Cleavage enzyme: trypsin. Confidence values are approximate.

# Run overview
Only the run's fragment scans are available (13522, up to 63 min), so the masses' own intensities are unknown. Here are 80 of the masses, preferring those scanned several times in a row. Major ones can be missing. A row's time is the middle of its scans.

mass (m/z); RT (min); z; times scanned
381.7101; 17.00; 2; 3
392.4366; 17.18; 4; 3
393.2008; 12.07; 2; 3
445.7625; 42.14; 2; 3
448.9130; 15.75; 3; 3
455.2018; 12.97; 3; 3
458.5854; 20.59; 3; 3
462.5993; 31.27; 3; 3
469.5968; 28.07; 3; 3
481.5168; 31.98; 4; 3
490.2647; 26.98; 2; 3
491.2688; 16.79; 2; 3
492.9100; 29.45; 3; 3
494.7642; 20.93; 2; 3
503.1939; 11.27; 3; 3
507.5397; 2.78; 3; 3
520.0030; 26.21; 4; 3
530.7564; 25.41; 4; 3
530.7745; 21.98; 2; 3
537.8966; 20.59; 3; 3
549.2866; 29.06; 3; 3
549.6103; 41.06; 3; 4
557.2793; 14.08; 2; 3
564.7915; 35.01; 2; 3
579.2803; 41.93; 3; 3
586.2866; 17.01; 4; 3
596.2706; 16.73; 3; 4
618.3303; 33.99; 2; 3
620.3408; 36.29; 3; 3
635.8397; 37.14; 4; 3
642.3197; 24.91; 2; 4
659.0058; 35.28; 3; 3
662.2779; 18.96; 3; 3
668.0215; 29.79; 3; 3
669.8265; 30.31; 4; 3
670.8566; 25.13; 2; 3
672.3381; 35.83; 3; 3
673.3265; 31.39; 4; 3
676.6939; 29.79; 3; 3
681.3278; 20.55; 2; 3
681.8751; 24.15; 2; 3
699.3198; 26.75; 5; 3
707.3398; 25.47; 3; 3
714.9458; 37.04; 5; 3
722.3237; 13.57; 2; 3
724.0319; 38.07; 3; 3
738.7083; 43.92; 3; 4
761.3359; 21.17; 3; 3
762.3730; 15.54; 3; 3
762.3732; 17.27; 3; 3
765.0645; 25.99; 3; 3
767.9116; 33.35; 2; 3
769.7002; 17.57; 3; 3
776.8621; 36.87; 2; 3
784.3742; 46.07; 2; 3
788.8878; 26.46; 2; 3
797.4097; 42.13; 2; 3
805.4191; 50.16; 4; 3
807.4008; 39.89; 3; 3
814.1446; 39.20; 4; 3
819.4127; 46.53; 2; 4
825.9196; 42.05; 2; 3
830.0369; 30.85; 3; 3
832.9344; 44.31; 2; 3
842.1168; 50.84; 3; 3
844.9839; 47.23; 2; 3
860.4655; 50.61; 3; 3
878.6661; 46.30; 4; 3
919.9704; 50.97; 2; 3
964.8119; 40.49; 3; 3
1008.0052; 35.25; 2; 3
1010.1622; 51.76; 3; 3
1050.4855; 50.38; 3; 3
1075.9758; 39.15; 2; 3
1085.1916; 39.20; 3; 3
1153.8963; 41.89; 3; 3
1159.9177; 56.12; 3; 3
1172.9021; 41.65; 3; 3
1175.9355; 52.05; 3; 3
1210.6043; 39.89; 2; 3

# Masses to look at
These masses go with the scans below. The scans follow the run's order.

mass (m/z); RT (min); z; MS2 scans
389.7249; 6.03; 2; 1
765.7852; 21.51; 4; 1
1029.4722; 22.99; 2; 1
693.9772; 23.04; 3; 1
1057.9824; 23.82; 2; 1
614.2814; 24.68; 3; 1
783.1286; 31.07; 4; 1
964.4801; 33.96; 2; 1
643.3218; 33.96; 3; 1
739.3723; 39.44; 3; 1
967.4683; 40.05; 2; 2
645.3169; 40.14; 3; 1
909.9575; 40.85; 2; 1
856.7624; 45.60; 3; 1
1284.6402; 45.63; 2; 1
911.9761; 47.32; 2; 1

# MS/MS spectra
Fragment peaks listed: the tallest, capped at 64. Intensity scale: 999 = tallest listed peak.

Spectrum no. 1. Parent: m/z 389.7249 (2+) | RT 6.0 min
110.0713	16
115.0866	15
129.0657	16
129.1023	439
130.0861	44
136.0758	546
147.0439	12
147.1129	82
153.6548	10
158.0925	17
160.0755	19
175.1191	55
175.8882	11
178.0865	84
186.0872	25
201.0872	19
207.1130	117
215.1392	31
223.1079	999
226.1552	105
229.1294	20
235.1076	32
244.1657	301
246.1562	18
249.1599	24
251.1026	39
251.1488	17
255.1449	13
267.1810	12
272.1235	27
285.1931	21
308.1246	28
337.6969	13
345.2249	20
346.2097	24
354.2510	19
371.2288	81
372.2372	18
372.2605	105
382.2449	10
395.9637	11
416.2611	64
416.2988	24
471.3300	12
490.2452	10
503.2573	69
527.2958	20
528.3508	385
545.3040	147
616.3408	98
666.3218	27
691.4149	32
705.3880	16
Shortlist:
1) SYGVKPK, 99%
Peaks accounted for: 223.1079: a2 | 136.0758: imm(Y) | 129.1023: y1-H2O | 528.3508: y5 | 244.1657: y2 | 372.2605: y3 | 226.1552: y2-H2O | 147.1129: y1 | 130.0861: y1-NH3 | 251.1026: b2 | 691.4149: y6 | 308.1246: b3 | 346.2097: y6 2+ | 285.1931: int(GVK) | 354.2510: y3-H2O | 337.6969: y6-NH3 2+ | 471.3300: y4 | 382.2449: int(GVKP)

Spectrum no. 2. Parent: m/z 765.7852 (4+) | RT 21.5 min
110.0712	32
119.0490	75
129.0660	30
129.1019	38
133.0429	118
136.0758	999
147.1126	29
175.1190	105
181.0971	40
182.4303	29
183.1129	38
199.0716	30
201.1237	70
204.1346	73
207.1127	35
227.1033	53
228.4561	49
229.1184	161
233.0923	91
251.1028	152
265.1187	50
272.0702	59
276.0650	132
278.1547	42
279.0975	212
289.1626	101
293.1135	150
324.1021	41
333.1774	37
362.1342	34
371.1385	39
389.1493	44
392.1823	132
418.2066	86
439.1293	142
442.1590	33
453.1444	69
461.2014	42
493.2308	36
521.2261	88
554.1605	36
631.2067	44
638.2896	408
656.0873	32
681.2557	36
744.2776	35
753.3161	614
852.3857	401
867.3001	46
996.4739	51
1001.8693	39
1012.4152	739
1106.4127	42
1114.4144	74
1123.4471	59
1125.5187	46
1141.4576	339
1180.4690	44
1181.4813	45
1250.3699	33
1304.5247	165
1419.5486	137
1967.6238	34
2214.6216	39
Shortlist:
1) YDYC(cam)DIPEC(cam)EDKC(cam)MHC(cam)SGENYEGK as its M+1 isotope, 85%
2) something else, 15%
Peaks accounted for: 136.0758: imm(Y) | 279.0975: b2 | 251.1028: a2 | 439.1293: int(DYC(cam)) | 133.0429: imm(C(cam)) | 204.1346: y2 | 1181.4813: y10 iso1 | 1180.4690: y10 | 631.2067: int(PEC(cam)ED) | 389.1493: int(C(cam)DI) | 1106.4127: y18-H2O 2+ | 129.1019: y1-H2O | 333.1774: y3 | 442.1590: b3 | 110.0712: imm(H) | 147.1126: y1

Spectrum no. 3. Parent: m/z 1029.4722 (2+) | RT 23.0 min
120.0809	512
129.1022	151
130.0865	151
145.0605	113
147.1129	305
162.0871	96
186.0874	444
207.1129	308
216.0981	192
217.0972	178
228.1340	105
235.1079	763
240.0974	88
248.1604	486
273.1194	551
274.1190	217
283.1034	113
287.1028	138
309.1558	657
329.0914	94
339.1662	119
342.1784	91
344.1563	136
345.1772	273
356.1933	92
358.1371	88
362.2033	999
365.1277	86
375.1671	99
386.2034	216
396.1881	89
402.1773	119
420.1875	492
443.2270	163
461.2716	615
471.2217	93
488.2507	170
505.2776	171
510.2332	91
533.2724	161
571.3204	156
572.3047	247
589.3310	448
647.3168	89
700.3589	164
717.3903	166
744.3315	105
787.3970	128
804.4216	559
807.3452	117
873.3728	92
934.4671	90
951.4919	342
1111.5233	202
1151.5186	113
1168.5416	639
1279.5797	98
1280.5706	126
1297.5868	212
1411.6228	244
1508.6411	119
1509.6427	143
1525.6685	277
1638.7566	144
Shortlist:
1) FSGQLNNEGC(cam)FSQQVNTK, 99%
Peaks accounted for: 362.2033: y3 | 235.1079: b2 | 1168.5416: y10 | 461.2716: y4 | 804.4216: y7 | 273.1194: int(SGQ) | 120.0809: imm(F) | 420.1875: b4 | 248.1604: y2 | 589.3310: y5 | 186.0874: int(GQ) | 951.4919: y8 | 207.1129: a2 | 147.1129: y1 | 1525.6685: y13 | 345.1772: y3-NH3 | 572.3047: y5-NH3 | 1411.6228: y12 | 274.1190: b3-H2O | 386.2034: int(SGQL) | 1297.5868: y11 | 1111.5233: y9 | 216.0981: int(SQ) | 217.0972: b2-H2O | 505.2776: a5 | 717.3903: y6 | 700.3589: y6-NH3 | 443.2270: int(SQQV) | 533.2724: b5 | 571.3204: y5-H2O | 129.1022: y1-H2O | 130.0865: y1-NH3 | 1638.7566: y14 | 1509.6427: y13-NH3 iso1 | 344.1563: int(SQQ) | 787.3970: y7-NH3 | 402.1773: b4-H2O | 1508.6411: y13-NH3 | 145.0605: int(SG) | 1151.5186: y10-NH3 | 228.1340: int(LN) | 744.3315: b7-NH3 | 1279.5797: y11-H2O | 471.2217: int(LNNE) | 356.1933: int(QLN) | 873.3728: b8-NH3 | 342.1784: int(LNN) | 934.4671: y8-NH3 | 647.3168: b6 | 358.1371: int(NNE) | 365.1277: int(GC(cam)F)

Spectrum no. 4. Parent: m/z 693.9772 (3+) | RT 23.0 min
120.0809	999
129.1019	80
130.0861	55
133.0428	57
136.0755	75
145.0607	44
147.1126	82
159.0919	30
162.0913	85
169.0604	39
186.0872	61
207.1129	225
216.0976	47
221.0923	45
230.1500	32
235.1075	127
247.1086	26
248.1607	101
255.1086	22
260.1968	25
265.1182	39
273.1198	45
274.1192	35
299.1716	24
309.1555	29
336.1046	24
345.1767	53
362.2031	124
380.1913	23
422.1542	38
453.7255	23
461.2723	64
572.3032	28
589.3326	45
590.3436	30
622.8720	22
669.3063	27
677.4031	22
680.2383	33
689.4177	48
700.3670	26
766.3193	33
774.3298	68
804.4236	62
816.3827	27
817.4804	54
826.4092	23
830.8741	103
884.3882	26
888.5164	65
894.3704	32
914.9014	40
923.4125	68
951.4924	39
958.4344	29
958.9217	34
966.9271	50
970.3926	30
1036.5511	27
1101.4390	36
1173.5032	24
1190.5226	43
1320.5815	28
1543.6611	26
Compared with scan 3, this peptide measures about 21.98 Da heavier. Recurring here: scan 3's b2, y1, y2, y3, y4, y5, y7 and y8.
Shortlist:
1) FSGQLNNEGC(cam)FSQQVNTK plus a sodium ion in place of a proton (+21.982 Da), site not determined, 90%
Peaks accounted for: 120.0809: imm(F) | 207.1129: a2 | 235.1075: b2 | 362.2031: y3 | 830.8741: y14 2+ | 248.1607: y2 | 147.1126: y1 | 129.1019: y1-H2O | 774.3298: y13 2+ | 923.4125: y16 2+ | 461.2723: y4 | 804.4236: y7 | 186.0872: int(GQ) | 133.0428: imm(C(cam)) | 130.0861: y1-NH3 | 345.1767: y3-NH3 | 966.9271: y17 2+ | 216.0976: int(SQ) | 273.1198: int(SGQ) | 589.3326: y5 | 145.0607: int(SG) | 914.9014: y16-NH3 2+ | 951.4924: y8 | 274.1192: b3-H2O | 230.1500: y2-H2O | 894.3704: b8-H2O | 572.3032: y5-NH3 | 700.3670: y6-NH3 | 299.1716: int(GQL) | 255.1086: int(SGQ-H2O)

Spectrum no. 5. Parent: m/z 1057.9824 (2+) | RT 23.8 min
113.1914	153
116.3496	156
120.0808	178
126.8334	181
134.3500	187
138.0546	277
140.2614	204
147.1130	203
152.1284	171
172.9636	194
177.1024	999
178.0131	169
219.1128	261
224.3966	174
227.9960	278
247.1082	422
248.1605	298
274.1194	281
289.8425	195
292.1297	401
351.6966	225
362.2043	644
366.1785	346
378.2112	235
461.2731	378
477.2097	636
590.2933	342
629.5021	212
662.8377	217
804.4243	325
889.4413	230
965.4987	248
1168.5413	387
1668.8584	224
Compared with scan 3, the neutral mass is about 57.02 Da heavier. Recurring here: that scan's y1, y2, y3, y4, y7 and y10. Shifted by that mass: scan 3's b2 to 292.1297, b4 to 477.2097, b5 to 590.2933.
Shortlist:
1) (cam)-FSGQLNNEGC(cam)FSQQVNTK, 75%
2) something else, 25%
Peaks accounted for: 177.1024: a1 | 362.2043: y3 | 477.2097: b4 | 292.1297: b2 | 1168.5413: y10 | 461.2731: y4 | 590.2933: b5 | 804.4243: y7 | 248.1605: y2 | 274.1194: b2-H2O | 147.1130: y1 | 120.0808: imm(F)

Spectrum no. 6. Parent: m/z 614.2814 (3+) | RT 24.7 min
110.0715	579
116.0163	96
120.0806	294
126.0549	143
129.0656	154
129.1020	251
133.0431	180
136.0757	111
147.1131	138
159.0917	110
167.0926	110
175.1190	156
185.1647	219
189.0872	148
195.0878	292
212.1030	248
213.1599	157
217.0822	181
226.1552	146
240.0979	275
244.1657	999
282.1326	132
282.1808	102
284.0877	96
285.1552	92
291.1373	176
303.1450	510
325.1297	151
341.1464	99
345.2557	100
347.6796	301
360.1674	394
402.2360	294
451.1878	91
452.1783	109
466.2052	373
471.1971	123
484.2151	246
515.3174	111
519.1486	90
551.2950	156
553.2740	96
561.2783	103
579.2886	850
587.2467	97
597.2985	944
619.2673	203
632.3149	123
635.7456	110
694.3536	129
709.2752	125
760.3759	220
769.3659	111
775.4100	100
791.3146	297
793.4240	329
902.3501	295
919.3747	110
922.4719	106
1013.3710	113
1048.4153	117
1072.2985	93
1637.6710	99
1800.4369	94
Shortlist:
1) SGTHTLPVEQGDMQGHF, 99%
Peaks accounted for: 597.2985: b6 | 579.2886: b6-H2O | 110.0715: imm(H) | 303.1450: y2 | 360.1674: y3 | 466.2052: b5-H2O | 793.4240: b8 | 347.6796: b7 2+ | 791.3146: y7 | 902.3501: y8-NH3 | 120.0806: imm(F) | 195.0878: int(GH) | 484.2151: b5 | 619.2673: y5 | 694.3536: b7 | 471.1971: y4-NH3 | 1048.4153: y9 | 167.0926: int(GH-CO) | 919.3747: y8 | 922.4719: b9 | 775.4100: b8-H2O | 451.1878: y8-H2O 2+

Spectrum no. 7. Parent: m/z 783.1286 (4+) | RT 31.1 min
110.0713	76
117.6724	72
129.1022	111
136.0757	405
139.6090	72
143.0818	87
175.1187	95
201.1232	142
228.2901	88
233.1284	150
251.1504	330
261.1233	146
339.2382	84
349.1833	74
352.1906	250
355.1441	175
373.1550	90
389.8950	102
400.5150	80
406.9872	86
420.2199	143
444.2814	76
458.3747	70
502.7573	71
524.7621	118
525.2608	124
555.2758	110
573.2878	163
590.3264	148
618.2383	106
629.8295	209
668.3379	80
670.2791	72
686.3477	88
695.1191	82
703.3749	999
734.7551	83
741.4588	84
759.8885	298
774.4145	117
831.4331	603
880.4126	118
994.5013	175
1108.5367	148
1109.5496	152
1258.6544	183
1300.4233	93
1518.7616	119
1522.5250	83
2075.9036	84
Shortlist:
1) IHKPHFC(cam)QPLPYPGMSMNYGAP(ox)GLASSR, 99%
Peaks accounted for: 703.3749: y7 | 831.4331: y9 | 136.0757: imm(Y) | 251.1504: b2 | 759.8885: b12 2+ | 352.1906: y7 2+ | 629.8295: b10 2+ | 1258.6544: b10 | 994.5013: y10 | 573.2878: b9 2+ | 1109.5496: y11 iso1 | 233.1284: int(PY-CO) | 590.3264: y6 | 1108.5367: y11 | 261.1233: int(PY) | 420.2199: y4 | 525.2608: b8 2+ iso1 | 1518.7616: b12 | 524.7621: b8 2+ | 774.4145: y8 | 618.2383: int(PGMSMN) | 175.1187: y1 | 373.1550: int(PGMS) | 686.3477: y7-NH3 | 110.0713: imm(H) | 349.1833: y3 | 670.2791: int(PHFC(cam)Q)

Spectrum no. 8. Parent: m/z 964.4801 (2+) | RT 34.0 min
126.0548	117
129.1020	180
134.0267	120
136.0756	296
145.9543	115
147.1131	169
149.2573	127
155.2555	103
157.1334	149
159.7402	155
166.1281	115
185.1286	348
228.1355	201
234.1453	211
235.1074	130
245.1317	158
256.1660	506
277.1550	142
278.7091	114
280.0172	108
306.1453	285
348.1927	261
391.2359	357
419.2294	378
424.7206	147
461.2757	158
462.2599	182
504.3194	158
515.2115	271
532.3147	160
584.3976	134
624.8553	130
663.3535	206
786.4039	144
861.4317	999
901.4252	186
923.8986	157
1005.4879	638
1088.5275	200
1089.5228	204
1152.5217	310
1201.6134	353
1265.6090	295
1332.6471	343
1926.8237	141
Shortlist:
1) LAAYLMLM(ox)GSPSQSDISK, 99%
Peaks accounted for: 861.4317: y8 | 1005.4879: y10 | 256.1660: b3 | 419.2294: b4 | 391.2359: a4 | 1201.6134: y12-CH4SO | 185.1286: b2 | 1332.6471: y13-CH4SO | 1152.5217: y11 | 136.0756: imm(Y) | 1265.6090: y12 | 306.1453: int(AAY) | 515.2115: int(PSQSD) | 348.1927: int(AYL) | 234.1453: y2 | 663.3535: b6 | 1089.5228: y11-CH4SO iso1 | 1088.5275: y11-CH4SO | 462.2599: y4 | 129.1020: y1-H2O | 147.1131: y1 | 532.3147: b5 | 504.3194: a5 | 245.1317: int(LM) | 157.1334: a2 | 277.1550: int(YL) | 235.1074: int(AY)

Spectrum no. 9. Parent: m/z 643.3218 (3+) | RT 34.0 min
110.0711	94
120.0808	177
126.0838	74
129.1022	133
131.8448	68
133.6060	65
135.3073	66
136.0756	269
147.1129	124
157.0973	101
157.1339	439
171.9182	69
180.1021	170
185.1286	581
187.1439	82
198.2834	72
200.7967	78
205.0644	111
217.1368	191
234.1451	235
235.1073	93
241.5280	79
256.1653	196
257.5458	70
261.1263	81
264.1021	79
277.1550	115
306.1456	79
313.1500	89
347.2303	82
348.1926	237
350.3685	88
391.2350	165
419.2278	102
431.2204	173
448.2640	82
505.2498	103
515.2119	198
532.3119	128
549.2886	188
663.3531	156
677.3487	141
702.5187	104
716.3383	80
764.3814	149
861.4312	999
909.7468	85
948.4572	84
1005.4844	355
The same neutral mass as scan 8, in a different charge state and at about the same time. Shared peaks include that scan's b3, b4, b5, b6, y1, y2, y8 and y10.
Shortlist:
1) LAAYLMLM(ox)GSPSQSDISK, 95%
Peaks accounted for: 861.4312: y8 | 185.1286: b2 | 157.1339: a2 | 1005.4844: y10 | 136.0756: imm(Y) | 348.1926: int(AYL) | 234.1451: y2 | 515.2119: int(PSQSD) | 256.1653: b3 | 549.2886: y5 | 431.2204: y8 2+ | 391.2350: a4 | 663.3531: b6 | 764.3814: y7 | 677.3487: y6 | 129.1022: y1-H2O | 532.3119: b5 | 147.1129: y1 | 277.1550: int(YL) | 205.0644: int(M(ox)G) | 505.2498: int(LMLM(ox)) | 419.2278: b4 | 235.1073: int(AY) | 313.1500: int(PSQ) | 948.4572: y9 | 347.2303: y3 | 261.1263: int(LM(ox)) | 306.1456: int(AAY)

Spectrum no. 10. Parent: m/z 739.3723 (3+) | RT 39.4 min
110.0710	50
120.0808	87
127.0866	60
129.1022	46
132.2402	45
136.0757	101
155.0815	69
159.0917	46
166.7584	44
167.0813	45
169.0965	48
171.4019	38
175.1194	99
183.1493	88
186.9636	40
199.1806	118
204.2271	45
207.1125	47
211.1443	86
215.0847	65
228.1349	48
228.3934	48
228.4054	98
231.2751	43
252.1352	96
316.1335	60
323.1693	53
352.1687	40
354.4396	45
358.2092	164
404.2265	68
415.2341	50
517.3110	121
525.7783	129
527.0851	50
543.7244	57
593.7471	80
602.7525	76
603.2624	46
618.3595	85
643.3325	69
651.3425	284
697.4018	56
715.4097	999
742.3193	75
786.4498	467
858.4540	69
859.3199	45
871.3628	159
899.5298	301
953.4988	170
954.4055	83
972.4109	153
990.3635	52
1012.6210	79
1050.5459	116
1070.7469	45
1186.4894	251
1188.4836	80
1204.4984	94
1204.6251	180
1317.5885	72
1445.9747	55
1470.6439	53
Shortlist:
1) LPQGC(cam)GEQ(deam)TMTLLAPTLAASR, 90%
2) LPQ(deam)GC(cam)GEQTMTLLAPTLAASR, 10%
Fragments explained for the leading candidate: 715.4097: y7 | 786.4498: y8 | 899.5298: y9 | 1186.4894: b11-H2O | 358.2092: y7 2+ | 871.3628: b8 | 972.4109: b9 | 517.3110: y5 | 175.1194: y1 | 1204.4984: b11 | 183.1493: a2 | 211.1443: b2 | 618.3595: y6 | 954.4055: b9-H2O | 1012.6210: y10 | 742.3193: b7 | 1317.5885: b12 | 404.2265: y4 | 697.4018: y7-H2O | 169.0965: int(AP)

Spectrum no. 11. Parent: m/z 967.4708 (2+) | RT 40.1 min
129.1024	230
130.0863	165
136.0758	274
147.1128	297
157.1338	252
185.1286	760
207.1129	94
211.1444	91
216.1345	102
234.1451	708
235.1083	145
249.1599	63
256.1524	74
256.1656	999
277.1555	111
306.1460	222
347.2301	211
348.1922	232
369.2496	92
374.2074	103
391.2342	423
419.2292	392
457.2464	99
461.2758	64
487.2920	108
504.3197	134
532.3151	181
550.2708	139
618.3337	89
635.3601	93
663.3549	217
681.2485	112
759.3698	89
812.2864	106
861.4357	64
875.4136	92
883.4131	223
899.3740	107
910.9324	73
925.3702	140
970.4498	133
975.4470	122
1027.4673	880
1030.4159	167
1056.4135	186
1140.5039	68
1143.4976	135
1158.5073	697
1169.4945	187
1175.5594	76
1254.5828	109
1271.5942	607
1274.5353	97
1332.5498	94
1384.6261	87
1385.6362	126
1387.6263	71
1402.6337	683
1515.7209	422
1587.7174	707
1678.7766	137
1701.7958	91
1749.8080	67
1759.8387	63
Relative to scan 8, the neutral mass is about 5.98 Da heavier. The peaks in common include that scan's b2, b3, b4, b5, b6, y1 and y2. Moved by the same mass: scan 8's y11 to 1158.5073, y12 to 1271.5942.
Shortlist:
1) LAAYLMLMGSPSQSDISK with a sodium ion in place of a proton (+21.982 Da) (unlocalised), 90%
Peaks accounted for: 256.1656: b3 | 1027.4673: y10 | 185.1286: b2 | 234.1451: y2 | 1587.7174: b15 | 1158.5073: y11 | 1402.6337: y13 | 1271.5942: y12 | 391.2342: a4 | 1515.7209: y14 | 419.2292: b4 | 147.1128: y1 | 136.0758: imm(Y) | 157.1338: a2 | 348.1922: int(AYL) | 129.1024: y1-H2O | 883.4131: y8 | 306.1460: int(AAY) | 663.3549: b6 | 347.2301: y3 | 532.3151: b5 | 130.0863: y1-NH3 | 235.1083: int(AY) | 1678.7766: y15 | 504.3197: a5 | 970.4498: y9 | 1385.6362: y13-H2O iso1 | 277.1555: int(YL) | 216.1345: y2-H2O | 207.1129: int(AY-CO) | 635.3601: a6 | 875.4136: y16 2+ | 1384.6261: y13-H2O | 910.9324: y17 2+ | 1140.5039: y11-H2O | 1749.8080: y16 | 249.1599: int(YL-CO)

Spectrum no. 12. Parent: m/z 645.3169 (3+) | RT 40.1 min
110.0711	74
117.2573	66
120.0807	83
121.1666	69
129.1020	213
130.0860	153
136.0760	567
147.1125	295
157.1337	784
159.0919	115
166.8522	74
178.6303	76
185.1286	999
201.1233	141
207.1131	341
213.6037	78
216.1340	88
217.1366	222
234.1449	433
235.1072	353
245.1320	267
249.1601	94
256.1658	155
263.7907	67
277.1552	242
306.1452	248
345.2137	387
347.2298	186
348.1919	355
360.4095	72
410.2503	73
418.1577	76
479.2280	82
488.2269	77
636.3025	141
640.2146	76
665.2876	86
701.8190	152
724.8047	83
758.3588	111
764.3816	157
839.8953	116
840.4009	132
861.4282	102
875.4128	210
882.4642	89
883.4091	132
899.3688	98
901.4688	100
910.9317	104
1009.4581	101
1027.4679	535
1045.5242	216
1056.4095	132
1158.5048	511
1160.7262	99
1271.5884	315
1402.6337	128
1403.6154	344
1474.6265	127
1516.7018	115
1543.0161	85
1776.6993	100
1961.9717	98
The same neutral mass as scan 11, in a different charge state and at about the same time. The peaks in common include that scan's y3, y8, y10, y11, y12, y13, y16 2+ and y17 2+.
Shortlist:
1) LAAYLMLMGSPSQSDISK, carrying a sodium ion in place of a proton (+21.982 Da) at an undetermined site, 90%
Peaks accounted for: 185.1286: b2 | 157.1337: a2 | 136.0760: imm(Y) | 1027.4679: y10 | 1158.5048: y11 | 234.1449: y2 | 348.1919: int(AYL) | 235.1072: int(AY) | 207.1131: int(AY-CO) | 1271.5884: y12 | 147.1125: y1 | 245.1320: int(LM) | 306.1452: int(AAY) | 277.1552: int(YL) | 217.1366: int(LM-CO) | 129.1020: y1-H2O | 875.4128: y16 2+ | 347.2298: y3 | 256.1658: b3 | 130.0860: y1-NH3 | 701.8190: y13 2+ | 201.1233: int(IS) | 636.3025: y12 2+ | 840.4009: y15 2+ iso1 | 883.4091: y8 | 1402.6337: y13 | 839.8953: y15 2+ | 758.3588: y14 2+ | 910.9317: y17 2+ | 1009.4581: y10-H2O | 249.1601: int(YL-CO) | 216.1340: y2-H2O

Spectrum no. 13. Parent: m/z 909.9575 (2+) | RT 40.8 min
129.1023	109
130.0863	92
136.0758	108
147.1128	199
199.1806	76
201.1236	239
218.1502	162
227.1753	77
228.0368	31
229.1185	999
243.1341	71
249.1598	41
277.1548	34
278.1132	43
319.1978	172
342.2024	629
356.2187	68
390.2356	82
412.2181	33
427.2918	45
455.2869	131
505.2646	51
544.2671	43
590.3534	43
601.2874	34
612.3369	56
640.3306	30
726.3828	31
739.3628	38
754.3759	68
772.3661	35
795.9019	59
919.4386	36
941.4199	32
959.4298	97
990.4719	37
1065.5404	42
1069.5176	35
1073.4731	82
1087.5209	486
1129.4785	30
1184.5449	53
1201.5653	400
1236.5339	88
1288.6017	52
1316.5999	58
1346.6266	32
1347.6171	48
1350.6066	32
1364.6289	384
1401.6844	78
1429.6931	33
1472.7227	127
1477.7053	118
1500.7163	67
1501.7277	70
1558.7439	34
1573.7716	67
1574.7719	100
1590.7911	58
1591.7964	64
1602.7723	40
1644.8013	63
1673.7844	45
Shortlist: no peptide assigned

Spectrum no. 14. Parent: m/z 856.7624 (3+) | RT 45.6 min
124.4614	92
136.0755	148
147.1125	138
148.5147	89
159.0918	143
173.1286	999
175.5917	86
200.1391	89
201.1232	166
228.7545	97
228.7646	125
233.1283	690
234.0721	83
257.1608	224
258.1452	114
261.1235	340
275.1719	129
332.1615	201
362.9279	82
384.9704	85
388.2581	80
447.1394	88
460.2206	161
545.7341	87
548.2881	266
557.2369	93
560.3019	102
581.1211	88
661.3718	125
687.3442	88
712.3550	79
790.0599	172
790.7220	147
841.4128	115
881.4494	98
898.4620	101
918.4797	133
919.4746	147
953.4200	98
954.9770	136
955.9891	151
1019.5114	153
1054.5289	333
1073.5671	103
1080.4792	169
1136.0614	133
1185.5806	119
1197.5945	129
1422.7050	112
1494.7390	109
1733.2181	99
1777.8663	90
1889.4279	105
Shortlist:
1) SLPYAQNIQDQLSGLQELC(cam)LQK and a sodium ion in place of a proton (+21.982 Da), position not fixed by the fragments, 90%
Peaks accounted for: 173.1286: a2 | 1054.5289: y18 2+ | 548.2881: y4 | 257.1608: y2-H2O | 332.1615: int(PYA) | 790.0599: y20 3+ | 201.1232: b2 | 460.2206: int(PYAQ) | 136.0755: imm(Y) | 147.1125: y1 | 954.9770: y16 2+ | 918.4797: y7 | 1136.0614: y19 2+ | 275.1719: y2 | 661.3718: y5 | 841.4128: y14 2+ | 258.1452: y2-NH3 | 1777.8663: y15-NH3 | 687.3442: int(PYAQNI) | 388.2581: y3

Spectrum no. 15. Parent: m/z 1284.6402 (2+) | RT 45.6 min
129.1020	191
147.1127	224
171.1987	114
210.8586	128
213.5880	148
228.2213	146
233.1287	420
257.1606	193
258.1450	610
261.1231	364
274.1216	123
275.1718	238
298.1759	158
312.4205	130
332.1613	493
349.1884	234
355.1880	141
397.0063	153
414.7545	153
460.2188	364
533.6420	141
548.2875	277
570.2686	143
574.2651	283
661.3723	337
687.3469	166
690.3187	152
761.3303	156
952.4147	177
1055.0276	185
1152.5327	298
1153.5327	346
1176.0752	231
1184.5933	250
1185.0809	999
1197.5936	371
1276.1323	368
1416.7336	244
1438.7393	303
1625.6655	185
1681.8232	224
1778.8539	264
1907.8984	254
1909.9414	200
Shortlist:
1) SLPYAQNIQDQLSGLQELC(cam)LQK + a sodium ion in place of a proton (+21.982 Da) (site open), 40%
2) something else, 60%
Peaks accounted for: 258.1450: y2-NH3 | 332.1613: int(PYA) | 1276.1323: p-NH3 2+ | 460.2188: int(PYAQ) | 1153.5327: b10 iso1 | 661.3723: y5 | 1152.5327: b10 | 574.2651: int(PYAQN) | 548.2875: y4 | 1778.8539: b16 | 1907.8984: b17 | 1184.5933: y20 2+ | 275.1718: y2 | 1176.0752: y20-NH3 2+ | 147.1127: y1 | 1681.8232: y14 | 257.1606: y2-H2O | 129.1020: y1-H2O | 687.3469: int(PYAQNI) | 298.1759: b3

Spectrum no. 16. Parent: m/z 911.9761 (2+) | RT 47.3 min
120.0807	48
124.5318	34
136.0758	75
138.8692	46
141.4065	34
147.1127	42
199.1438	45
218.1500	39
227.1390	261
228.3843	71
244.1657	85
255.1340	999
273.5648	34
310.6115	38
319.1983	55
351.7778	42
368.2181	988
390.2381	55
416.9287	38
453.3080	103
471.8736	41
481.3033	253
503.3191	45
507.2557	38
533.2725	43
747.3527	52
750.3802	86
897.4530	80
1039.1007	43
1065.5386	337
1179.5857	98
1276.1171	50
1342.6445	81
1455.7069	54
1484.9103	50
Shortlist:
1) (+26)-VELLYNPAFC(cam)SLATAK, 90%
Peaks accounted for: 255.1340: b2 | 368.2181: b3 | 1065.5386: y10 | 227.1390: a2 | 481.3033: b4 | 453.3080: a4 | 1179.5857: y11 | 750.3802: y7 | 1342.6445: y12 | 897.4530: y8 | 136.0758: imm(Y) | 319.1983: y3 | 390.2381: y4 | 120.0807: imm(F) | 503.3191: y5 | 533.2725: y10 2+ | 147.1127: y1 | 218.1500: y2

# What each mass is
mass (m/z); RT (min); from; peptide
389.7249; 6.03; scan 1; SYGVKPK
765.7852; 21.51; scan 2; YDYC(cam)DIPEC(cam)EDKC(cam)MHC(cam)SGENYEGK as its M+1 isotope
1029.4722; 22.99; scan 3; FSGQLNNEGC(cam)FSQQVNTK
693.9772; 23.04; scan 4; FSGQLNNEGC(cam)FSQQVNTK, carrying a sodium ion in place of a proton (+21.982 Da) at an undetermined site
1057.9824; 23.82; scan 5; (cam)-FSGQLNNEGC(cam)FSQQVNTK (uncertain)
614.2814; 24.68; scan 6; SGTHTLPVEQGDMQGHF
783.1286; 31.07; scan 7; IHKPHFC(cam)QPLPYPGMSMNYGAP(ox)GLASSR
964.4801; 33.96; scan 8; LAAYLMLM(ox)GSPSQSDISK
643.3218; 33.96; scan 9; LAAYLMLM(ox)GSPSQSDISK
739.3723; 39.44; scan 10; LPQGC(cam)GEQ(deam)TMTLLAPTLAASR (site uncertain)
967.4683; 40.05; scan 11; LAAYLMLMGSPSQSDISK, carrying a sodium ion in place of a proton (+21.982 Da) at an undetermined site
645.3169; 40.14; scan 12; LAAYLMLMGSPSQSDISK + a sodium ion in place of a proton (+21.982 Da) (site open)
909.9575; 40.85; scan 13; unknown
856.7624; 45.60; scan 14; SLPYAQNIQDQLSGLQELC(cam)LQK + a sodium ion in place of a proton (+21.982 Da) (site open)
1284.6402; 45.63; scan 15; SLPYAQNIQDQLSGLQELC(cam)LQK, carrying a sodium ion in place of a proton (+21.982 Da) at an undetermined site (only a guess)
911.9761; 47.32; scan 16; (+26)-VELLYNPAFC(cam)SLATAK